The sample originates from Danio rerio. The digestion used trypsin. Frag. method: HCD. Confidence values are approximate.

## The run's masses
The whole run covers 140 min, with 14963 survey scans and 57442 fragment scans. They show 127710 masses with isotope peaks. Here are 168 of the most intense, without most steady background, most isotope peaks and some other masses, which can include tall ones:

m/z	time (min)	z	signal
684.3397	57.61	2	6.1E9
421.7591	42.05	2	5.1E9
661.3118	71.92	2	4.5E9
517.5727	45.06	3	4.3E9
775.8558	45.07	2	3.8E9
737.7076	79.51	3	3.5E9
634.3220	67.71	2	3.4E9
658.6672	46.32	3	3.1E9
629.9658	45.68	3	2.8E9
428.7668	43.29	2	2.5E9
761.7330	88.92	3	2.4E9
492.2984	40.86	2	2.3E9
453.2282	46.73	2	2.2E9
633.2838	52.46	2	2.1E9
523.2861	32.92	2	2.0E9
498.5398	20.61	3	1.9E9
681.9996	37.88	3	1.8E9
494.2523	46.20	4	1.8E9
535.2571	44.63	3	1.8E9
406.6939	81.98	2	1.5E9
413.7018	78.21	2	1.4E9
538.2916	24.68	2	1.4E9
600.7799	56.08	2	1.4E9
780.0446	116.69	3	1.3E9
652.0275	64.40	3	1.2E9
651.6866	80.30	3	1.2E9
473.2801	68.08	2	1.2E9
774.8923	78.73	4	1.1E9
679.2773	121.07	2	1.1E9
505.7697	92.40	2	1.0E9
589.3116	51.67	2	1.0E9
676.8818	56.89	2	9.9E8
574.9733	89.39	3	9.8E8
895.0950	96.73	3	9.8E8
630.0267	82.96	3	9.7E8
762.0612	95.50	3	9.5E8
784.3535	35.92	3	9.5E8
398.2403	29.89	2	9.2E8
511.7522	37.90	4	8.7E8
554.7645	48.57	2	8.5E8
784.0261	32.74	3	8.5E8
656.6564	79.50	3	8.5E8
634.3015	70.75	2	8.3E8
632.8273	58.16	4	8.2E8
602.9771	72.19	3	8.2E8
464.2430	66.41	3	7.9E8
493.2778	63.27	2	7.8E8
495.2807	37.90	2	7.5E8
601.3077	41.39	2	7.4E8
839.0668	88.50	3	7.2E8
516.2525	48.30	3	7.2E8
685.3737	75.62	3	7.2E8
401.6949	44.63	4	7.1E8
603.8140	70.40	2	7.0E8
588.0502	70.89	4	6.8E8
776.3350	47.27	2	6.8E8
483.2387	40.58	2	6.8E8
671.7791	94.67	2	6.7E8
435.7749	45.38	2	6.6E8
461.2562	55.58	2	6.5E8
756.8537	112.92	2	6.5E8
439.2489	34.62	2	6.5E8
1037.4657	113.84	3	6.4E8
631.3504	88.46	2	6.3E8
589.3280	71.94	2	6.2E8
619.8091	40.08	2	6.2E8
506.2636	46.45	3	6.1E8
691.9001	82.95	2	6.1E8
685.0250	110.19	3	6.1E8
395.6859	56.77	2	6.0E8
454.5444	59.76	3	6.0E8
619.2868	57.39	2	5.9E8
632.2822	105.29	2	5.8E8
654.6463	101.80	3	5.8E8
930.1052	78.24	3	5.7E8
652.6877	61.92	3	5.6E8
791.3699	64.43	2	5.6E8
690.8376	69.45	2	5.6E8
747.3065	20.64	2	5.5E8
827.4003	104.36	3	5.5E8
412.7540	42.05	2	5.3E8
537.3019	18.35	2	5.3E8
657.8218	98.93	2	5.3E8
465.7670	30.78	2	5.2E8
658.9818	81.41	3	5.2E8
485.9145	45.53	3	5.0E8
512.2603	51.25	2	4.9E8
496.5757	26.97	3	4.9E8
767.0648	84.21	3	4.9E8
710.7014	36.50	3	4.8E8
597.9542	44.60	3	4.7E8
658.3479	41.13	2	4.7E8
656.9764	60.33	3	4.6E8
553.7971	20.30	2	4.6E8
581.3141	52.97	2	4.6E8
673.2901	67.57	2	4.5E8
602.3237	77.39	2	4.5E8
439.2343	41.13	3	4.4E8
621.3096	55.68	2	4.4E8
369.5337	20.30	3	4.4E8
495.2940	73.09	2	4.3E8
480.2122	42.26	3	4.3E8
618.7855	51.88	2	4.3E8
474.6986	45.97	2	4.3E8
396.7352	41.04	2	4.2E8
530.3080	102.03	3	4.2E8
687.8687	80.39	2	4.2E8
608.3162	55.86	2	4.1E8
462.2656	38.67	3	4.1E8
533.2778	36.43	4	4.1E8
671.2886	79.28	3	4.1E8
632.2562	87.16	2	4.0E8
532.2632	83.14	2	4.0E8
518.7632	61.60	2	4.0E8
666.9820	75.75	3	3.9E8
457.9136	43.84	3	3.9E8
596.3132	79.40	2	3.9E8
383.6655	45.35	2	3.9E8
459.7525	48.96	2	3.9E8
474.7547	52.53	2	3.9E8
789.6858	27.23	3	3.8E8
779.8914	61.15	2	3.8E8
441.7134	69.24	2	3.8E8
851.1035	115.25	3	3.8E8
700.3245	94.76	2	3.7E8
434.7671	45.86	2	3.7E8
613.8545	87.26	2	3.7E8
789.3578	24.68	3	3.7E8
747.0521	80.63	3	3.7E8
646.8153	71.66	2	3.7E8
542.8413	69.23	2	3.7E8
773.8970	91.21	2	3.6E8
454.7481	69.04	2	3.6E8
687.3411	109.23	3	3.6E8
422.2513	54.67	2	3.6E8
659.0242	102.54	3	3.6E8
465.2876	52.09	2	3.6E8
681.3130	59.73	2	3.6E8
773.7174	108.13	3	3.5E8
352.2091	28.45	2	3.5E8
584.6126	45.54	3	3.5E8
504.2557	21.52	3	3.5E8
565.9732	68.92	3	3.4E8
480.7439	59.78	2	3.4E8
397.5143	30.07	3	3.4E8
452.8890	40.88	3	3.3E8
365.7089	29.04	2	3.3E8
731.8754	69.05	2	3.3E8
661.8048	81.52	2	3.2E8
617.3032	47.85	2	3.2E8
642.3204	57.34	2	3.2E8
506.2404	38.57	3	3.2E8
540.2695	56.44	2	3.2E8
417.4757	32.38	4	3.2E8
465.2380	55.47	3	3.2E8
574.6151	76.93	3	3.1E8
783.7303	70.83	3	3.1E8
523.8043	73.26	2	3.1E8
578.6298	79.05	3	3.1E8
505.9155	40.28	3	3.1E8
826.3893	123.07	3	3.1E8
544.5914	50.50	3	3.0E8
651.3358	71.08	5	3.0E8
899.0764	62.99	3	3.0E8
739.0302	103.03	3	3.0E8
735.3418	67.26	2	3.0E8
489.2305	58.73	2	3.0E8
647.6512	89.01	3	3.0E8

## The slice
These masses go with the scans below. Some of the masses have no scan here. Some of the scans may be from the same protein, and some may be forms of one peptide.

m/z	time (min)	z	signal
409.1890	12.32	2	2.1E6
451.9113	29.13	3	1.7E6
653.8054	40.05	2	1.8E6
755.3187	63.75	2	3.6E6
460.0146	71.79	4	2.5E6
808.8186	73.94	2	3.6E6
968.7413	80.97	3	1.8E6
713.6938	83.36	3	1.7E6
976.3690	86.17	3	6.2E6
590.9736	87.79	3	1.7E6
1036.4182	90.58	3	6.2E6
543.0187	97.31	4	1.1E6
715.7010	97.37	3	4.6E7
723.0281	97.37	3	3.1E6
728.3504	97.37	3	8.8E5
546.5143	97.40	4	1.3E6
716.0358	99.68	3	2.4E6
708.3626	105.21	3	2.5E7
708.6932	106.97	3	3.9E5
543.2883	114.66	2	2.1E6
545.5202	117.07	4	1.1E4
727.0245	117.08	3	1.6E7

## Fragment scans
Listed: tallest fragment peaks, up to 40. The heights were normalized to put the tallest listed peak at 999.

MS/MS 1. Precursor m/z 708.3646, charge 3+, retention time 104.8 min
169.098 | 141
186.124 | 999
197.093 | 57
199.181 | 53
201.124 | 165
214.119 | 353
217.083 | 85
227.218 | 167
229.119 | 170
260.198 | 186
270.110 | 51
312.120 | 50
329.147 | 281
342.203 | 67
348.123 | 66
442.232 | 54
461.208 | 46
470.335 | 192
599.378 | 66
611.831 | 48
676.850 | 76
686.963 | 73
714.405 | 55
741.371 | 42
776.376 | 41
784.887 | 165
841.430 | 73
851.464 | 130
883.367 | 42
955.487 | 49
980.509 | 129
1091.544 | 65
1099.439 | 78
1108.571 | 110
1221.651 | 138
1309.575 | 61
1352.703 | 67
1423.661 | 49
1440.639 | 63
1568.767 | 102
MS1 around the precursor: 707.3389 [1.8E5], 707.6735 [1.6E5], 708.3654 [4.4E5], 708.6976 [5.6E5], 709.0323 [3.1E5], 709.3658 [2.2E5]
Potential peptides:
#1 NVDLLSEMLQEHDEPILK | 0.99
Source protein: Nucleosome assembly protein 1-like 1 isoform X1 (nap1l1, A0A8M2BJ06)
Marked peaks: 186.124: a2, 197.093: b2-NH3, 201.124: LS internal, 214.119: b2, 217.083: SE internal, 229.119: DL internal, 260.198: y2, 312.120: b3-NH3, 329.147: b3, 342.203: DLL internal, 348.123: SEM internal, 442.232: b4, 461.208: LSEM internal, 470.335: y4, 599.378: y5, 676.850: y11^2+, 714.405: y6, 741.371: y12^2+, 776.376: y13-NH3^2+, 784.887: y13^2+, 841.430: y14^2+, 851.464: y7, 955.487: y16^2+, 980.509: y8, 1091.544: y9-NH3, 1108.571: y9, 1221.651: y10, 1352.703: y11, 1568.767: y13

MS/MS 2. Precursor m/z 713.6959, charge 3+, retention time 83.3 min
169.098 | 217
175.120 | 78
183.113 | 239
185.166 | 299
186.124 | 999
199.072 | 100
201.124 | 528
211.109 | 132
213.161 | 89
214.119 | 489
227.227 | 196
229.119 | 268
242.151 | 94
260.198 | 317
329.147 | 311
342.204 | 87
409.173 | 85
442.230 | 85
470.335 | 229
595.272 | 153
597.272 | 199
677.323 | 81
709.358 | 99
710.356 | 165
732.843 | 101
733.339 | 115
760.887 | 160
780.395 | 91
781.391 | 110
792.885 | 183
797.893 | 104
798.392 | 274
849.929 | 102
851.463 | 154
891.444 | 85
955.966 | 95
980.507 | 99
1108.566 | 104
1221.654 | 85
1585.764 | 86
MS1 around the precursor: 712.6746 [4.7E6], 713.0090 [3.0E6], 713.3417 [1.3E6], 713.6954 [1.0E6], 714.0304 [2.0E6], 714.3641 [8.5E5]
Against scan 1, the neutral mass is about 15.99 Da heavier. The peaks in common include that scan's b3, b4, y2, y4, y7, y8, y9 and y10. Moved by the same mass, divided by the ion's charge: that scan's y13^2+ to 792.885.
Potential peptides:
#1 NVDLLSEM(+15.99)LQEHDEPILK | 0.99
Source protein: Nucleosome assembly protein 1-like 1 isoform X1 (nap1l1, A0A8M2BJ06)
Marked peaks: 183.113: LS-H2O internal, 186.124: a2, 201.124: LS internal, 214.119: b2, 229.119: DL internal, 242.151: LQ internal, 260.198: y2, 329.147: b3, 342.204: DLL internal, 442.230: b4, 470.335: y4, 760.887: y13-CH4SO^2+, 792.885: y13^2+, 851.463: y7, 980.507: y8, 1108.566: y9, 1221.654: y10

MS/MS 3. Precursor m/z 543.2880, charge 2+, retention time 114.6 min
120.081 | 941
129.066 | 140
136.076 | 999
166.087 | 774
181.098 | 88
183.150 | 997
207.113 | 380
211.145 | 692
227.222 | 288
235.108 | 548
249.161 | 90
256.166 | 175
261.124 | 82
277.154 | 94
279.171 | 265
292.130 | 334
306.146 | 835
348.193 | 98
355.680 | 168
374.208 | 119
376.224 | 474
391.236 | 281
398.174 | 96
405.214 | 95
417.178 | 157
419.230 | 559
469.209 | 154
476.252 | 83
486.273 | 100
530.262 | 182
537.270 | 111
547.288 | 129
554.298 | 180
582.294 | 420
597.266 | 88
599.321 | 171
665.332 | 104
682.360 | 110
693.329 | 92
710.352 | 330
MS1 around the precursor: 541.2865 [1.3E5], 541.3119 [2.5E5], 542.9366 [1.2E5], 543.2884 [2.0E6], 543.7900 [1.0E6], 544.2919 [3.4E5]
Potential peptides:
#1 YAALYQPLF | 0.99
Source protein: Nucleosome assembly protein 1-like 1 isoform X1 (nap1l1, A0A8M2BJ06)
Marked peaks: 120.081: imm F, 136.076: imm Y, 166.087: y1, 183.150: PL-CO internal, 207.113: a2, 211.145: PL internal, 235.108: b2, 249.161: LY-CO internal, 256.166: AAL internal, 277.154: LY internal, 279.171: y2, 292.130: YQ internal, 306.146: b3, 348.193: ALY internal, 376.224: y3, 391.236: a4, 405.214: LYQ internal, 419.230: b4, 476.252: ALYQ internal, 486.273: y4-H2O, 554.298: a5, 582.294: b5, 682.360: a6, 693.329: b6-NH3, 710.352: b6

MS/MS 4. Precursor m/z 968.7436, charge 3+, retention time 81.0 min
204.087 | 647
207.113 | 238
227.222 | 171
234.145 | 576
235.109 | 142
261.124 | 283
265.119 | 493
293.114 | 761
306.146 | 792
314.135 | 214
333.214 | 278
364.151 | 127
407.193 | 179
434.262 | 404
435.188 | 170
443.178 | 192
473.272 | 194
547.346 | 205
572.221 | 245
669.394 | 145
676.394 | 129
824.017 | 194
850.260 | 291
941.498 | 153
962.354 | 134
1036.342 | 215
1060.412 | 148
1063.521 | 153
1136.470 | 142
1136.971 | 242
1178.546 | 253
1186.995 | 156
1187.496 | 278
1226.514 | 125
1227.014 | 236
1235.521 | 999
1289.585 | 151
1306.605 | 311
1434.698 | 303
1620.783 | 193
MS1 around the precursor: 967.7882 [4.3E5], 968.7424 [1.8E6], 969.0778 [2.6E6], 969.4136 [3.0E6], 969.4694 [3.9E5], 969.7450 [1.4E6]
Potential peptides:
#1 AAYEPTDEEC[+45.9877]EWKQDEEEELTVSK | 0.90
Source protein: a variant or close relative of Nucleosome assembly protein 1-like 1 isoform X1 (nap1l1, A0A8M2BJ06)
Marked peaks: 207.113: AY-CO internal, 234.145: y2, 235.109: AY internal, 265.119: YE-CO internal, 293.114: YE internal, 306.146: b3, 314.135: PTD internal, 333.214: y3, 364.151: AYE internal, 407.193: a4, 434.262: y4, 435.188: b4, 443.178: EPTD internal, 547.346: y5, 572.221: PTDEE internal, 676.394: y6, 1063.521: y9, 1136.470: y18^2+, 1136.971: y18^2+ isotope, 1178.546: y10, 1186.995: y19^2+, 1187.496: y19^2+ isotope, 1226.514: y20-H2O^2+, 1227.014: y20-NH3^2+, 1235.521: y20^2+, 1289.585: y11-NH3, 1306.605: y11, 1434.698: y12, 1620.783: y13

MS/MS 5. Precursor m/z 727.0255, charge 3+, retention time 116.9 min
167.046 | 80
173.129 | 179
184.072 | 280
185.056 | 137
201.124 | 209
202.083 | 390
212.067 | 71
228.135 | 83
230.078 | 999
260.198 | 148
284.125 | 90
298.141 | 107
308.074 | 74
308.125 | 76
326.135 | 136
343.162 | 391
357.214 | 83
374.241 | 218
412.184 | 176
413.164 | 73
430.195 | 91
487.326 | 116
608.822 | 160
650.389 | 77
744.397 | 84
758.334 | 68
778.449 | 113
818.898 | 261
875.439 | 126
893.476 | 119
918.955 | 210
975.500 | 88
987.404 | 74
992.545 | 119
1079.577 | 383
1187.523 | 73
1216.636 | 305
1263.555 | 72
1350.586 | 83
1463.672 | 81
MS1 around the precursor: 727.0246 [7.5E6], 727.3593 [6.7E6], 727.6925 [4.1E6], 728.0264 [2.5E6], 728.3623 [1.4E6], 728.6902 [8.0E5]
Potential peptides:
#1 NDLSIC[+45.9877]GTLHSVDQYLNIK | 0.90
Source protein: U6 snRNA-associated Sm-like protein LSm2 (smx5, Q5RKP8)
Marked peaks: 173.129: LS-CO internal, 201.124: LS internal, 202.083: a2, 212.067: b2-H2O, 228.135: LN internal, 230.078: b2, 260.198: y2, 308.074: C[+45.9877]GT internal, 326.135: b3-NH3, 343.162: b3, 357.214: y3-NH3, 374.241: y3, 412.184: b4-H2O, 413.164: b4-NH3, 430.195: b4, 487.326: y4, 608.822: y10^2+, 650.389: y5, 744.397: y13^2+, 778.449: y6, 818.898: y14^2+, 875.439: y15^2+, 893.476: y7, 918.955: y16^2+, 975.500: y17^2+, 992.545: y8, 1079.577: y9, 1187.523: b11, 1216.636: y10

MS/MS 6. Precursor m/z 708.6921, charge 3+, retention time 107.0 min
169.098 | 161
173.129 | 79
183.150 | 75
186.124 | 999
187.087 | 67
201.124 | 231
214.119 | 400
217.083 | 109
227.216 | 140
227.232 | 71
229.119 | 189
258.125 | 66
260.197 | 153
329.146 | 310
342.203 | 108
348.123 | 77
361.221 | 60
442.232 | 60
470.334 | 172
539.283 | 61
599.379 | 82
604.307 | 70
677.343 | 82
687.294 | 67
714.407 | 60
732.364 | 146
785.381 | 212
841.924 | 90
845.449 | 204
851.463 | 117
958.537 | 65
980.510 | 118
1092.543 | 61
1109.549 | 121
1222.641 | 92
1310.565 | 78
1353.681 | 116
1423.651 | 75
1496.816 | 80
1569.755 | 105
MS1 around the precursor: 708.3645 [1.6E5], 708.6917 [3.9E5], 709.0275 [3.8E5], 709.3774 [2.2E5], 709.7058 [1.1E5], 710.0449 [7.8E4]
Compared with scan 1, this peptide measures about 0.98 Da heavier. The peaks in common include scan 1's b3, b4, y2, y4, y5, y6, y7 and y8. Shifted by that mass, divided by the ion's charge: scan 1's y9 to 1109.549, y10 to 1222.641, y11 to 1353.681, y11^2+ to 677.343, y13 to 1569.755.
Potential peptides:
#1 NVDLLSEMLQ(+0.98)EHDEPILK | 0.99
Source protein: Nucleosome assembly protein 1-like 1 isoform X1 (nap1l1, A0A8M2BJ06)
Marked peaks: 173.129: LS-CO internal, 186.124: a2, 201.124: LS internal, 214.119: b2, 217.083: SE internal, 229.119: DL internal, 260.197: y2, 329.146: b3, 342.203: DLL internal, 348.123: SEM internal, 442.232: b4, 470.334: y4, 599.379: y5, 677.343: y11^2+, 714.407: y6, 785.381: y13^2+, 841.924: y14^2+, 851.463: y7, 980.510: y8, 1109.549: y9, 1222.641: y10, 1353.681: y11, 1569.755: y13

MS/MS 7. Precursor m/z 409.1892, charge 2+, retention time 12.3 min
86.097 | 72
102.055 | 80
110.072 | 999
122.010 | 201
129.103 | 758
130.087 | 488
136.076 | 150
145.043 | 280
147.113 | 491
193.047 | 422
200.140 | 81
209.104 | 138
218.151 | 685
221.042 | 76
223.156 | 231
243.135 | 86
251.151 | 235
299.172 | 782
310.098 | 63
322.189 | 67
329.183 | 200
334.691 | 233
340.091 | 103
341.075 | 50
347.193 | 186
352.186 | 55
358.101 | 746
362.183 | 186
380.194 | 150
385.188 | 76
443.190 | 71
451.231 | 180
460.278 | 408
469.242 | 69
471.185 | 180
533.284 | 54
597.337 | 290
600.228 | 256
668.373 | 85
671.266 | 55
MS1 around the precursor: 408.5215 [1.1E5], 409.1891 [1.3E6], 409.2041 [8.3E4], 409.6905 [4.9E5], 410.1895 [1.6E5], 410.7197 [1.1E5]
Potential peptides:
#1 C[+45.9877]AHIEAK | 0.90
Source protein: Nucleosome assembly protein 1-like 1 isoform X1 (nap1l1, A0A8M2BJ06)
Marked peaks: 86.097: imm L/I, 102.055: imm E, 110.072: imm H, 122.010: a1, 129.103: y1-H2O, 130.087: y1-NH3, 147.113: y1, 193.047: a2, 200.140: y2-H2O, 209.104: AH internal, 218.151: y2, 221.042: b2, 223.156: HI-CO internal, 243.135: IE internal, 251.151: HI internal, 299.172: y5^2+, 322.189: AHI internal, 329.183: y3-H2O, 334.691: y6^2+, 340.091: b3-H2O, 347.193: y3, 358.101: b3, 362.183: HIE-H2O internal, 380.194: HIE internal, 443.190: a4, 451.231: AHIE internal, 460.278: y4, 471.185: b4, 597.337: y5, 600.228: b5, 668.373: y6, 671.266: b6

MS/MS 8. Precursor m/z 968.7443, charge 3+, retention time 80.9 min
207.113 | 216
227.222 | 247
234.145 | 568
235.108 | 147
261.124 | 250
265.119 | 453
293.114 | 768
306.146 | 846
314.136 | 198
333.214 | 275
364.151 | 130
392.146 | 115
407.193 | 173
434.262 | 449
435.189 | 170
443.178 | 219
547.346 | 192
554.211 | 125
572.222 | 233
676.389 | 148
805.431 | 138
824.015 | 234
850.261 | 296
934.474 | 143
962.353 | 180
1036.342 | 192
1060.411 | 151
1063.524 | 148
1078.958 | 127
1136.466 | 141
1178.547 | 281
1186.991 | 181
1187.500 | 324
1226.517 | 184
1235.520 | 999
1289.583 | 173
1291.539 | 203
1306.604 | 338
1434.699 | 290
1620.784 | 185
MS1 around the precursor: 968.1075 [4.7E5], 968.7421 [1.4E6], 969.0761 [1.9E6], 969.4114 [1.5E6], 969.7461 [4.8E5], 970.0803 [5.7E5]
The same precursor as scan 4 and at about the same time. Shared peaks include that scan's y9, y10, y11, y12, y13, y18^2+, y19^2+ and y20^2+.
Potential peptides:
#1 AAYEPTDEEC[+45.9877]EWKQDEEEELTVSK | 0.90
Source protein: a variant or close relative of Nucleosome assembly protein 1-like 1 isoform X1 (nap1l1, A0A8M2BJ06)
Marked peaks: 207.113: AY-CO internal, 234.145: y2, 235.108: AY internal, 265.119: YE-CO internal, 293.114: YE internal, 306.146: b3, 314.136: PTD internal, 333.214: y3, 364.151: AYE internal, 407.193: a4, 434.262: y4, 435.189: b4, 443.178: EPTD internal, 547.346: y5, 572.222: PTDEE internal, 676.389: y6, 805.431: y7, 934.474: y8, 1063.524: y9, 1078.958: y17^2+, 1136.466: y18^2+, 1178.547: y10, 1186.991: y19^2+, 1187.500: y19^2+ isotope, 1226.517: y20-H2O^2+, 1235.520: y20^2+, 1289.583: y11-NH3, 1291.539: y21-NH3^2+, 1306.604: y11, 1434.699: y12, 1620.784: y13

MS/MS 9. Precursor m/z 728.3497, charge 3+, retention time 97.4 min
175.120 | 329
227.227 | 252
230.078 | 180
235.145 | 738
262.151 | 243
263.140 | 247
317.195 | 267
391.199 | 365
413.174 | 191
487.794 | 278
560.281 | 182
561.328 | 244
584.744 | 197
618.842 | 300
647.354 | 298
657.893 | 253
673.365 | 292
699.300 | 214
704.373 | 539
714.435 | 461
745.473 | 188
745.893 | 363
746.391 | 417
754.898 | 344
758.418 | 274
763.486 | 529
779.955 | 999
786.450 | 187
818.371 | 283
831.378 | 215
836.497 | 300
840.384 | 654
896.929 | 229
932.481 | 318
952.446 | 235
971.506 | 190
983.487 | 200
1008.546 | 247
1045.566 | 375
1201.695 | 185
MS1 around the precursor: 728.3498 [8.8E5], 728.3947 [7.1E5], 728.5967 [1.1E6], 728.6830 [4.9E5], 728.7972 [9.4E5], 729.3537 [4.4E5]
Potential peptides:
#1 YVQLPADEVDTQLLQDAAR + a calcium ion in place of two protons (+37.947 Da) (site open) | 0.40
#2 something else | 0.60
Source protein: U6 snRNA-associated Sm-like protein LSm2 (smx5, Q5RKP8), if the peptide is right
Marked peaks: 175.120: y1, 235.145: a2, 263.140: b2, 317.195: y3, 391.199: b3, 560.281: y5, 673.365: y6, 786.450: y7, 831.378: y15-H2O^2+, 840.384: y15^2+, 896.929: y16^2+, 952.446: y17-NH3^2+

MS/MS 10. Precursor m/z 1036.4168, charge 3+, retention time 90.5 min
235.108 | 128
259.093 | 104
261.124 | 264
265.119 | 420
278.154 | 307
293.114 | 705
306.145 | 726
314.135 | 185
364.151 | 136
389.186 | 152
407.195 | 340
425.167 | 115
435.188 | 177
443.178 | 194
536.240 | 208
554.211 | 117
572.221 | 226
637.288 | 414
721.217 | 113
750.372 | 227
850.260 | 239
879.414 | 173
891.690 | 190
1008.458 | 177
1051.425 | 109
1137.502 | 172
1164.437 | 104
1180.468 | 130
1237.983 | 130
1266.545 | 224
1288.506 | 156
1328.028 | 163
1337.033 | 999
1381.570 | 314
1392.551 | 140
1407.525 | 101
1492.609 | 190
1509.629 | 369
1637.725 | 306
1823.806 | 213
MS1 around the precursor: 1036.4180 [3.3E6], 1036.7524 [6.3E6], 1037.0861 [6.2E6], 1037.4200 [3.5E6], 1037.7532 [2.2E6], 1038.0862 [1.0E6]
Potential peptides:
#1 AAYEPTDEEC[+45.9877]EWKQDEEEELTEEMK | 0.90
Source protein: Nucleosome assembly protein 1-like 1 isoform X1 (nap1l1, A0A8M2BJ06)
Marked peaks: 235.108: AY internal, 259.093: EE internal, 261.124: y2-NH3, 265.119: YE-CO internal, 278.154: y2, 293.114: YE internal, 306.145: b3, 314.135: PTD internal, 364.151: AYE internal, 389.186: y3-H2O, 407.195: y3, 435.188: b4, 443.178: EPTD internal, 536.240: y4, 572.221: PTDEE internal, 637.288: y5, 721.217: PTDEEC[+45.9877] internal, 750.372: y6, 879.414: y7, 1008.458: y8, 1051.425: y16^2+, 1137.502: y9, 1180.468: y18^2+, 1237.983: y19^2+, 1266.545: y10, 1288.506: y20^2+, 1328.028: y21-H2O^2+, 1337.033: y21^2+, 1381.570: y11, 1392.551: y22-H2O^2+, 1492.609: y12-NH3, 1509.629: y12, 1637.725: y13, 1823.806: y14

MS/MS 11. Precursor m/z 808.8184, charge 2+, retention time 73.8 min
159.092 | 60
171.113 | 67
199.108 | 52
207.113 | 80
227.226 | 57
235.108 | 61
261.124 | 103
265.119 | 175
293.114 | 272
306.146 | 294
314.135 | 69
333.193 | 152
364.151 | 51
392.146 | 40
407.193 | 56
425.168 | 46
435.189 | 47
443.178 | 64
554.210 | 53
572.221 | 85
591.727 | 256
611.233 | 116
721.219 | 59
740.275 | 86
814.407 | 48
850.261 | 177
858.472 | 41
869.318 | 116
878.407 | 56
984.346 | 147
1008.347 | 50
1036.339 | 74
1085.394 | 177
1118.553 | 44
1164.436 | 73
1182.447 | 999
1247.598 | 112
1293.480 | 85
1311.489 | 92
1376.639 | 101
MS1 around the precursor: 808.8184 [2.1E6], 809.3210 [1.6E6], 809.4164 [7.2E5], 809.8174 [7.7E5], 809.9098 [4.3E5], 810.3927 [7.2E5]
Relative to scan 4, this peptide measures about 1287.59 Da lighter. Recurring here: that scan's b3 and b4. Moved by the same mass, divided by the ion's charge: that scan's y13 to 333.193 (y2 here), y20^2+ to 591.727 (y9^2+ here).
Potential peptides:
#1 AAYEPTDEEC[+45.9877]EWK | 0.90
Source protein: Nucleosome assembly protein 1-like 1 isoform X1 (nap1l1, A0A8M2BJ06)
Marked peaks: 159.092: imm W, 171.113: PT-CO internal, 199.108: PT internal, 207.113: AY-CO internal, 235.108: AY internal, 265.119: YE-CO internal, 293.114: YE internal, 306.146: b3, 314.135: PTD internal, 333.193: y2, 364.151: AYE internal, 407.193: a4, 435.189: b4, 443.178: EPTD internal, 572.221: PTDEE internal, 591.727: y9^2+, 611.233: y4, 721.219: PTDEEC[+45.9877] internal, 740.275: y5, 869.318: y6, 984.346: y7, 1085.394: y8, 1164.436: y9-H2O, 1182.447: y9, 1293.480: y10-H2O, 1311.489: y10

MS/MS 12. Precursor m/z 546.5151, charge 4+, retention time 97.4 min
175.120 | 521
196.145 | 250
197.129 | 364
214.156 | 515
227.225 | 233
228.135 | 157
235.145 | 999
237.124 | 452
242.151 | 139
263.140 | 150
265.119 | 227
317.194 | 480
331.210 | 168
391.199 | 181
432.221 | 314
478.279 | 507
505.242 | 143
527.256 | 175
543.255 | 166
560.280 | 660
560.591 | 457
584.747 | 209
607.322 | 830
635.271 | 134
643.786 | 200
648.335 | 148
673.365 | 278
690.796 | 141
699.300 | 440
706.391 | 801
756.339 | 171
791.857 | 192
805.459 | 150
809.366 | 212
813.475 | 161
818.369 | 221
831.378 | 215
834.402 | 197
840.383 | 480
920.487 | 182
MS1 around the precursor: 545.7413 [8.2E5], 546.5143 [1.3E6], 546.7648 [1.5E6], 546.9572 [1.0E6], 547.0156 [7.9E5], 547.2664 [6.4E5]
Potential peptides:
#1 YVQLPADEVDTQLLQDAAR and a calcium ion in place of two protons (+37.947 Da), position not fixed by the fragments | 0.90
Source protein: U6 snRNA-associated Sm-like protein LSm2 (smx5, Q5RKP8)
Marked peaks: 175.120: y1, 235.145: a2, 263.140: b2, 317.194: y3, 391.199: b3, 432.221: y4, 543.255: y5-NH3, 560.280: y5, 673.365: y6, 756.339: y13^2+, 791.857: y14^2+, 831.378: y15-H2O^2+, 840.383: y15^2+

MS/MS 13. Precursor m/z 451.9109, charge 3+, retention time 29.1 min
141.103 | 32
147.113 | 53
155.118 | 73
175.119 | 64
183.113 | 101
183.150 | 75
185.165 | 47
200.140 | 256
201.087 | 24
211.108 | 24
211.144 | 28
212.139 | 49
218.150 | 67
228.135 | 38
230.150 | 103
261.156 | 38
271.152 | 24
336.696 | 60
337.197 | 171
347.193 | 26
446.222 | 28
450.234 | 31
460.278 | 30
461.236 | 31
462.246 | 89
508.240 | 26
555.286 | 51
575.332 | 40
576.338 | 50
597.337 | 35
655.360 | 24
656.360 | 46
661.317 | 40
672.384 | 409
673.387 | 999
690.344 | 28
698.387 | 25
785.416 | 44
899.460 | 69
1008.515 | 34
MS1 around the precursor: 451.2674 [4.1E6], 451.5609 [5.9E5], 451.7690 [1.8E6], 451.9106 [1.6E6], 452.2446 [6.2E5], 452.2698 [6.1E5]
Potential peptides:
#1 NLQVNSTHIEAK | 0.99
Source protein: a variant or close relative of Nucleosome assembly protein 1-like 1 isoform X1 (nap1l1, A0A8M2BJ06)
Marked peaks: 147.113: y1, 200.140: a2, 211.108: b2-NH3, 218.150: y2, 228.135: b2, 347.193: y3, 450.234: y8^2+, 460.278: y4, 555.286: y10-NH3^2+, 597.337: y5, 698.387: y6, 785.416: y7, 899.460: y8

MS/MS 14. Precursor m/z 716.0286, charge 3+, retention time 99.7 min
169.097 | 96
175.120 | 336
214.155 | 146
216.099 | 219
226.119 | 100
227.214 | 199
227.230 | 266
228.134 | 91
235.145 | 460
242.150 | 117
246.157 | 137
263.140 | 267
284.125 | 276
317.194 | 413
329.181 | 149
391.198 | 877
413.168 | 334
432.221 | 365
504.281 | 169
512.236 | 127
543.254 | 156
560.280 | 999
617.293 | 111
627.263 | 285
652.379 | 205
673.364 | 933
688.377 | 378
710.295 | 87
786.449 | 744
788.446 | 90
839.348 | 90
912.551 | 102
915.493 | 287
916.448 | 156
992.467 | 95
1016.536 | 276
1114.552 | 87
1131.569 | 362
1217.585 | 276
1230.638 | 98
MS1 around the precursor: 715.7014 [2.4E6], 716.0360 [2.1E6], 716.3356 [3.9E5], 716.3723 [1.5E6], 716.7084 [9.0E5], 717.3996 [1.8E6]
Against scan 12, this peptide measures about 36.97 Da lighter. Shared peaks include that scan's b2, b3, y1, y3, y4, y5 and y6.
Potential peptides:
#1 YVQLPADEVDTQ(+0.98)LLQDAAR | 0.99
Source protein: U6 snRNA-associated Sm-like protein LSm2 (smx5, Q5RKP8)
Marked peaks: 169.097: PA internal, 175.120: y1, 214.155: QL-CO internal, 228.134: VQ internal, 235.145: a2, 242.150: QL internal, 246.157: y2, 263.140: b2, 284.125: PAD internal, 317.194: y3, 391.198: b3, 413.168: PADE internal, 432.221: y4, 504.281: b4, 512.236: PADEV internal, 543.254: y5-NH3, 560.280: y5, 627.263: PADEVD internal, 673.364: y6, 786.449: y7, 915.493: y8, 916.448: b8, 1016.536: y9, 1131.569: y10, 1230.638: y11

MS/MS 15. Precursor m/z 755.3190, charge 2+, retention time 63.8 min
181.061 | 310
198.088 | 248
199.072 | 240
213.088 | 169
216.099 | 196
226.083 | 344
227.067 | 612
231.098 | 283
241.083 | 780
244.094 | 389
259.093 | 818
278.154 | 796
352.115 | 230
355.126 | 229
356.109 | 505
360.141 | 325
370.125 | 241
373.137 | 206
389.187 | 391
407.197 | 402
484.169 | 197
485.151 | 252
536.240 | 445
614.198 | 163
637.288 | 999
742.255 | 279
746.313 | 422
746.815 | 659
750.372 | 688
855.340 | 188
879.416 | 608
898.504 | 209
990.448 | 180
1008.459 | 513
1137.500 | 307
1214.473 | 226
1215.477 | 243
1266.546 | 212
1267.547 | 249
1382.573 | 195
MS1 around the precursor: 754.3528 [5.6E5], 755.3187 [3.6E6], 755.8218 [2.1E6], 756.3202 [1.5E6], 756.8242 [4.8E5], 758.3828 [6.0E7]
Against scan 10, the neutral mass is about 1597.61 Da lighter. Recurring here: scan 10's y3, y4, y5, y6, y7, y8, y9 and y10.
Potential peptides:
#1 QDEEEELTEEMK | 0.99
Source protein: Nucleosome assembly protein 1-like 1 isoform X1 (nap1l1, A0A8M2BJ06)
Marked peaks: 213.088: TE-H2O internal, 216.099: a2, 226.083: b2-H2O, 227.067: b2-NH3, 231.098: TE internal, 241.083: EE-H2O internal, 244.094: b2, 259.093: EE internal, 278.154: y2, 355.126: b3-H2O, 356.109: b3-NH3, 360.141: TEE internal, 373.137: b3, 389.187: y3-H2O, 407.197: y3, 484.169: b4-H2O, 485.151: b4-NH3, 536.240: y4, 614.198: b5-NH3, 637.288: y5, 742.255: b6-H2O, 746.313: precursor-H2O^2+, 746.815: precursor-H2O^2+ isotope, 750.372: y6, 855.340: b7-H2O, 879.416: y7, 990.448: y8-H2O, 1008.459: y8, 1137.500: y9, 1214.473: b10-H2O, 1215.477: b10-H2O isotope, 1266.546: y10, 1267.547: y10 isotope

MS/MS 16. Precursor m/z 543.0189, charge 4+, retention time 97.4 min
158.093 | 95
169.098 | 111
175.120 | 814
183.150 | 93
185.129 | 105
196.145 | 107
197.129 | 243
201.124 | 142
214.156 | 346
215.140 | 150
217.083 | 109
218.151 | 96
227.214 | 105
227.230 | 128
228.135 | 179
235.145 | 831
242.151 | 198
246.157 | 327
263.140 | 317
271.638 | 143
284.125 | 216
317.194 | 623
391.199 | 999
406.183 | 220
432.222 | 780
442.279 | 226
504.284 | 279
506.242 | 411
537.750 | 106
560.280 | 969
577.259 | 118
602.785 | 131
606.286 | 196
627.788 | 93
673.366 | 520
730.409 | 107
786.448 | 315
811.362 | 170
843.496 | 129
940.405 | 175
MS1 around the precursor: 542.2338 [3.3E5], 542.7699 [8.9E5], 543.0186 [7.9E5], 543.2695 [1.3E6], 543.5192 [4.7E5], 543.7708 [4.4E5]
Compared with scan 12, the neutral mass is about 13.98 Da lighter. Recurring here: that scan's b2, b3, y1, y3, y4, y5 and y6.
Potential peptides:
#1 YVQLPADEVDTQLLQDAAR and an aluminium ion in place of three protons (+23.958 Da), position not fixed by the fragments | 0.90
Source protein: U6 snRNA-associated Sm-like protein LSm2 (smx5, Q5RKP8)
Marked peaks: 158.093: y1-NH3, 169.098: PA internal, 175.120: y1, 214.156: QL-CO internal, 217.083: DT internal, 228.135: VQ internal, 235.145: a2, 242.151: QL internal, 246.157: y2, 263.140: b2, 271.638: y5-H2O^2+, 317.194: y3, 391.199: b3, 432.222: y4, 504.284: b4, 560.280: y5, 673.366: y6, 786.448: y7, 811.362: b7, 940.405: b8

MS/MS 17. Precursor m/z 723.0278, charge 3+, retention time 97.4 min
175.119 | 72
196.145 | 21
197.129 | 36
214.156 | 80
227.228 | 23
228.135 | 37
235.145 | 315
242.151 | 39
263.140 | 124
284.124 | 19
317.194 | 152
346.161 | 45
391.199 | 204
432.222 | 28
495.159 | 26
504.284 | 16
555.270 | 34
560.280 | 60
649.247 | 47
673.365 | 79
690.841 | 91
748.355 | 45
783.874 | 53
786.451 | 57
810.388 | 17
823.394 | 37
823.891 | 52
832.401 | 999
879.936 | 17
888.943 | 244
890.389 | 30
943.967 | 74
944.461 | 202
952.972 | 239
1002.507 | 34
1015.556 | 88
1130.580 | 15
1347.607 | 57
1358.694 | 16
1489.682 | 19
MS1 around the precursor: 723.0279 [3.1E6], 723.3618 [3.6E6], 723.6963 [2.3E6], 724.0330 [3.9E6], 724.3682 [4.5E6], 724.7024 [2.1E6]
Against scan 16, this peptide measures about 1.98 Da lighter. The peaks in common include that scan's b3, b4, y1, y3, y4, y5, y6 and y7.
Potential peptides:
#1 YVQLPADEVDTQLLQDAAR, carrying a sodium ion in place of a proton (+21.982 Da) at an undetermined site | 0.90
Source protein: U6 snRNA-associated Sm-like protein LSm2 (smx5, Q5RKP8)
Marked peaks: 175.119: y1, 214.156: QL-CO internal, 228.135: VQ internal, 235.145: a2, 242.151: QL internal, 263.140: b2, 317.194: y3, 391.199: b3, 432.222: y4, 504.284: b4, 560.280: y5, 649.247: PAD(+21.98)EVD internal, 673.365: y6, 748.355: y13^2+, 783.874: y14^2+, 786.451: y7, 823.394: y15-H2O^2+, 823.891: y15-NH3^2+, 832.401: y15^2+, 879.936: y16-H2O^2+, 888.943: y16^2+, 943.967: y17-H2O^2+, 944.461: y17-NH3^2+, 952.972: y17^2+, 1002.507: y18^2+, 1015.556: y9, 1130.580: y10, 1358.694: y12

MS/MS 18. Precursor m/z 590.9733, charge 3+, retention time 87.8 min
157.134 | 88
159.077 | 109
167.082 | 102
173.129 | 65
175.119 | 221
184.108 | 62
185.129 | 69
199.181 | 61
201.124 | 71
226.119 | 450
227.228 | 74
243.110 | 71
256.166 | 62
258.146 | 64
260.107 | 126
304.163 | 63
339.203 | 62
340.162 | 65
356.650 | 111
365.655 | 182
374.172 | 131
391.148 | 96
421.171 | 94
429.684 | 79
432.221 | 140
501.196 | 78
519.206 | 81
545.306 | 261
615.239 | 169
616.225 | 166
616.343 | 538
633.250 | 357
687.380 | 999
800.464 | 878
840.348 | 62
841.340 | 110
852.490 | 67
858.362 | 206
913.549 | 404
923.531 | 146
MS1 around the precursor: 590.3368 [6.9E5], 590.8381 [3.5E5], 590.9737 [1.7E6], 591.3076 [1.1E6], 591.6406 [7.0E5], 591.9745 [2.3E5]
Potential peptides:
#1 QMMQNPQILAALQER | 0.99
Source protein: Nucleosome assembly protein 1-like 1 isoform X1 (nap1l1, A0A8M2BJ06)
Marked peaks: 157.134: LA-CO internal, 175.119: y1, 185.129: LA internal, 226.119: PQ internal, 243.110: QN internal, 256.166: LAA internal, 260.107: b2, 304.163: y2, 339.203: PQI internal, 340.162: QNP internal, 391.148: b3, 432.221: y3, 501.196: b4-H2O, 519.206: b4, 545.306: y4, 615.239: b5-H2O, 616.225: b5-NH3, 616.343: y5, 633.250: b5, 687.380: y6, 800.464: y7, 840.348: b7-H2O, 841.340: b7-NH3, 858.362: b7, 913.549: y8

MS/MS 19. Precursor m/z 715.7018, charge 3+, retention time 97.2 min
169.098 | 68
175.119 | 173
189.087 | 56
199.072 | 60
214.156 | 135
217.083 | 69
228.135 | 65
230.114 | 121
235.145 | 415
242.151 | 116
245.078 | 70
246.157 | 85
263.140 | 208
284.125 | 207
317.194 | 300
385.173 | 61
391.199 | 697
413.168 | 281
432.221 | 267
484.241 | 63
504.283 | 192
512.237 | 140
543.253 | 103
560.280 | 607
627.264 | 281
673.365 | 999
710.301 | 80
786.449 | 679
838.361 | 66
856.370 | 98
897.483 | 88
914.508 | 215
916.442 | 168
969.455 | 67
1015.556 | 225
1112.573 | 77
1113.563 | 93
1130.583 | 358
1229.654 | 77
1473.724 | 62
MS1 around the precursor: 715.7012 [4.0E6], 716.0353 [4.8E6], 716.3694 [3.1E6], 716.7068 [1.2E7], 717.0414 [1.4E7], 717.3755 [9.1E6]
Against scan 14, this peptide measures about 0.98 Da lighter. Shared peaks include that scan's b8, y1, y2, y3, y4, y5, y6 and y7. Moved by the same mass: scan 14's y8 to 914.508, y9 to 1015.556, y10 to 1130.583, y11 to 1229.654.
Potential peptides:
#1 YVQLPADEVDTQLLQDAAR | 0.99
Source protein: U6 snRNA-associated Sm-like protein LSm2 (smx5, Q5RKP8)
Marked peaks: 169.098: PA internal, 175.119: y1, 189.087: DT-CO internal, 199.072: DT-H2O internal, 214.156: QL-CO internal, 217.083: DT internal, 228.135: VQ internal, 230.114: TQ internal, 235.145: a2, 242.151: QL internal, 245.078: DE internal, 246.157: y2, 263.140: b2, 284.125: PAD internal, 317.194: y3, 391.199: b3, 413.168: PADE internal, 432.221: y4, 504.283: b4, 512.237: PADEV internal, 543.253: y5-NH3, 560.280: y5, 627.264: PADEVD internal, 673.365: y6, 786.449: y7, 897.483: y8-NH3, 914.508: y8, 916.442: b8, 1015.556: y9, 1112.573: y10-H2O, 1113.563: y10-NH3, 1130.583: y10, 1229.654: y11, 1473.724: y13

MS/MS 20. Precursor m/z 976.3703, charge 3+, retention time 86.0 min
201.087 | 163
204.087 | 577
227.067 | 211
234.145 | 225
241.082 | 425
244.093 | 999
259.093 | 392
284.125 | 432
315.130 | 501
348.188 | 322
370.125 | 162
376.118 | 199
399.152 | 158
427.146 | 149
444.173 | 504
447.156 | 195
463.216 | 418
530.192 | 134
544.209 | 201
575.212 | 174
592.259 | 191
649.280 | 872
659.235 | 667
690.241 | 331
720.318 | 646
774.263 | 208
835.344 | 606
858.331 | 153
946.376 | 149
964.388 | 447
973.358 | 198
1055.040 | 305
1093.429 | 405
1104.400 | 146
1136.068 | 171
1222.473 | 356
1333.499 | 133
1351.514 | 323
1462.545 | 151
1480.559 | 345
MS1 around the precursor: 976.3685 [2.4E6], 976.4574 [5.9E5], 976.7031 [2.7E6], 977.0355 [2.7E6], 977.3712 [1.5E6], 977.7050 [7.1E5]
Potential peptides:
#1 DQAEMDPADMEDVEEEEEDAGEDNSK | 0.99
Source protein: Nucleosome assembly protein 1-like 1 isoform X1 (nap1l1, A0A8M2BJ06)
Marked peaks: 201.087: AE internal, 227.067: b2-NH3, 234.145: y2, 241.082: EE-H2O internal, 244.093: b2, 259.093: EE internal, 284.125: DPA internal, 315.130: b3, 348.188: y3, 376.118: EMD internal, 399.152: DPAD internal, 427.146: b4-NH3, 444.173: b4, 447.156: AEMD internal, 463.216: y4, 544.209: PADME internal, 575.212: b5, 592.259: y5, 649.280: y6, 659.235: PADMED internal, 690.241: b6, 720.318: y7, 835.344: y8, 858.331: b8, 946.376: y9-H2O, 964.388: y9, 973.358: b9, 1093.429: y10, 1104.400: b10, 1222.473: y11, 1333.499: y12-H2O, 1351.514: y12, 1462.545: y13-H2O, 1480.559: y13

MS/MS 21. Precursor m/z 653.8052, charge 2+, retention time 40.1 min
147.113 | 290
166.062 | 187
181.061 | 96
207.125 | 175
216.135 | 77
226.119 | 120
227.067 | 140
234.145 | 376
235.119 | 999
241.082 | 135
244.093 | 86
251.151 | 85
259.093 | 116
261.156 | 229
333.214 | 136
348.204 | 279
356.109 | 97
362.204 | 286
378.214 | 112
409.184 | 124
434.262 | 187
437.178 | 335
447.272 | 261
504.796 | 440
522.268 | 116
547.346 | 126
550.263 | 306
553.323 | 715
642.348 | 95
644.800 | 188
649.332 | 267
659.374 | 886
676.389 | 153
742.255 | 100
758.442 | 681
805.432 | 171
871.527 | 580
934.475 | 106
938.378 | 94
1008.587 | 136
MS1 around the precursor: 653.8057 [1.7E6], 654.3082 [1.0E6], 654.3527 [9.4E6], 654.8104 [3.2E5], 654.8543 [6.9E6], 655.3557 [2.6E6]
Against scan 4, this peptide measures about 1597.61 Da lighter. The peaks in common include scan 4's y2, y3, y4, y5 and y6.
Potential peptides:
#1 QDEEEELTVSK | 0.99
Source protein: a variant or close relative of Nucleosome assembly protein 1-like 1 isoform X1 (nap1l1, A0A8M2BJ06)
Marked peaks: 147.113: y1, 216.135: y2-H2O, 227.067: b2-NH3, 234.145: y2, 244.093: b2, 333.214: y3, 356.109: b3-NH3, 434.262: y4, 547.346: y5, 644.800: precursor-H2O^2+, 676.389: y6, 742.255: b6-H2O, 805.432: y7, 934.475: y8
Probably mixed in: SDPHIVPSITNK (2+), giving 261.156: y2, 362.204: y3, 437.178: b4, 550.263: b5, 649.332: b6, 659.374: y6, 758.442: y7, 871.527: y8, 1008.587: y9

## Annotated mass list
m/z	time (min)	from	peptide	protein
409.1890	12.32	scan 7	C[+45.9877]AHIEAK	nap1l1
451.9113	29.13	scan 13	NLQVNSTHIEAK	a variant or close relative of nap1l1
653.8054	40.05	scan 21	QDEEEELTVSK	a variant or close relative of nap1l1
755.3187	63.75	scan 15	QDEEEELTEEMK	nap1l1
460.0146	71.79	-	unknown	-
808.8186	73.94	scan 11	AAYEPTDEEC[+45.9877]EWK	nap1l1
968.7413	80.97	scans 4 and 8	AAYEPTDEEC[+45.9877]EWKQDEEEELTVSK	a variant or close relative of nap1l1
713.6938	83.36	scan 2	NVDLLSEM(+15.99)LQEHDEPILK	nap1l1
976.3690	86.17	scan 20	DQAEMDPADMEDVEEEEEDAGEDNSK	nap1l1
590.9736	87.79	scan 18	QMMQNPQILAALQER	nap1l1
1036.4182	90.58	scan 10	AAYEPTDEEC[+45.9877]EWKQDEEEELTEEMK	nap1l1
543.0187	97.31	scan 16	YVQLPADEVDTQLLQDAAR + an aluminium ion in place of three protons (+23.958 Da) (site open)	smx5
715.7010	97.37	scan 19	YVQLPADEVDTQLLQDAAR	smx5
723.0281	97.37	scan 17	YVQLPADEVDTQLLQDAAR plus a sodium ion in place of a proton (+21.982 Da), site not determined	smx5
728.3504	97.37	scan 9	YVQLPADEVDTQLLQDAAR with a calcium ion in place of two protons (+37.947 Da) (unlocalised) (only a guess)	smx5, if the peptide is right
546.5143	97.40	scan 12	YVQLPADEVDTQLLQDAAR with a calcium ion in place of two protons (+37.947 Da) (unlocalised)	smx5
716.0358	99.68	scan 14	YVQLPADEVDTQ(+0.98)LLQDAAR	smx5
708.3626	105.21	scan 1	NVDLLSEMLQEHDEPILK	nap1l1
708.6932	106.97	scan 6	NVDLLSEMLQ(+0.98)EHDEPILK	nap1l1
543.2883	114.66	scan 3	YAALYQPLF	nap1l1
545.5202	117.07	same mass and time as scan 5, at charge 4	NDLSIC[+45.9877]GTLHSVDQYLNIK	smx5
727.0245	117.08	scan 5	NDLSIC[+45.9877]GTLHSVDQYLNIK	smx5

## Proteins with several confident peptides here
- Scans 1, 2, 3, 4, 6, 7, 8, 10, 11, 13, 15, 18, 20 and 21: 11 peptides of Nucleosome assembly protein 1-like 1 isoform X1 (nap1l1, A0A8M2BJ06) or of its close relatives.
- Scans 5, 12, 14, 16, 17 and 19: 2 peptides of U6 snRNA-associated Sm-like protein LSm2 (smx5, Q5RKP8). These scans cover residues 21-39 and 69-87 of its 95 residues. Scan 9 may belong here too.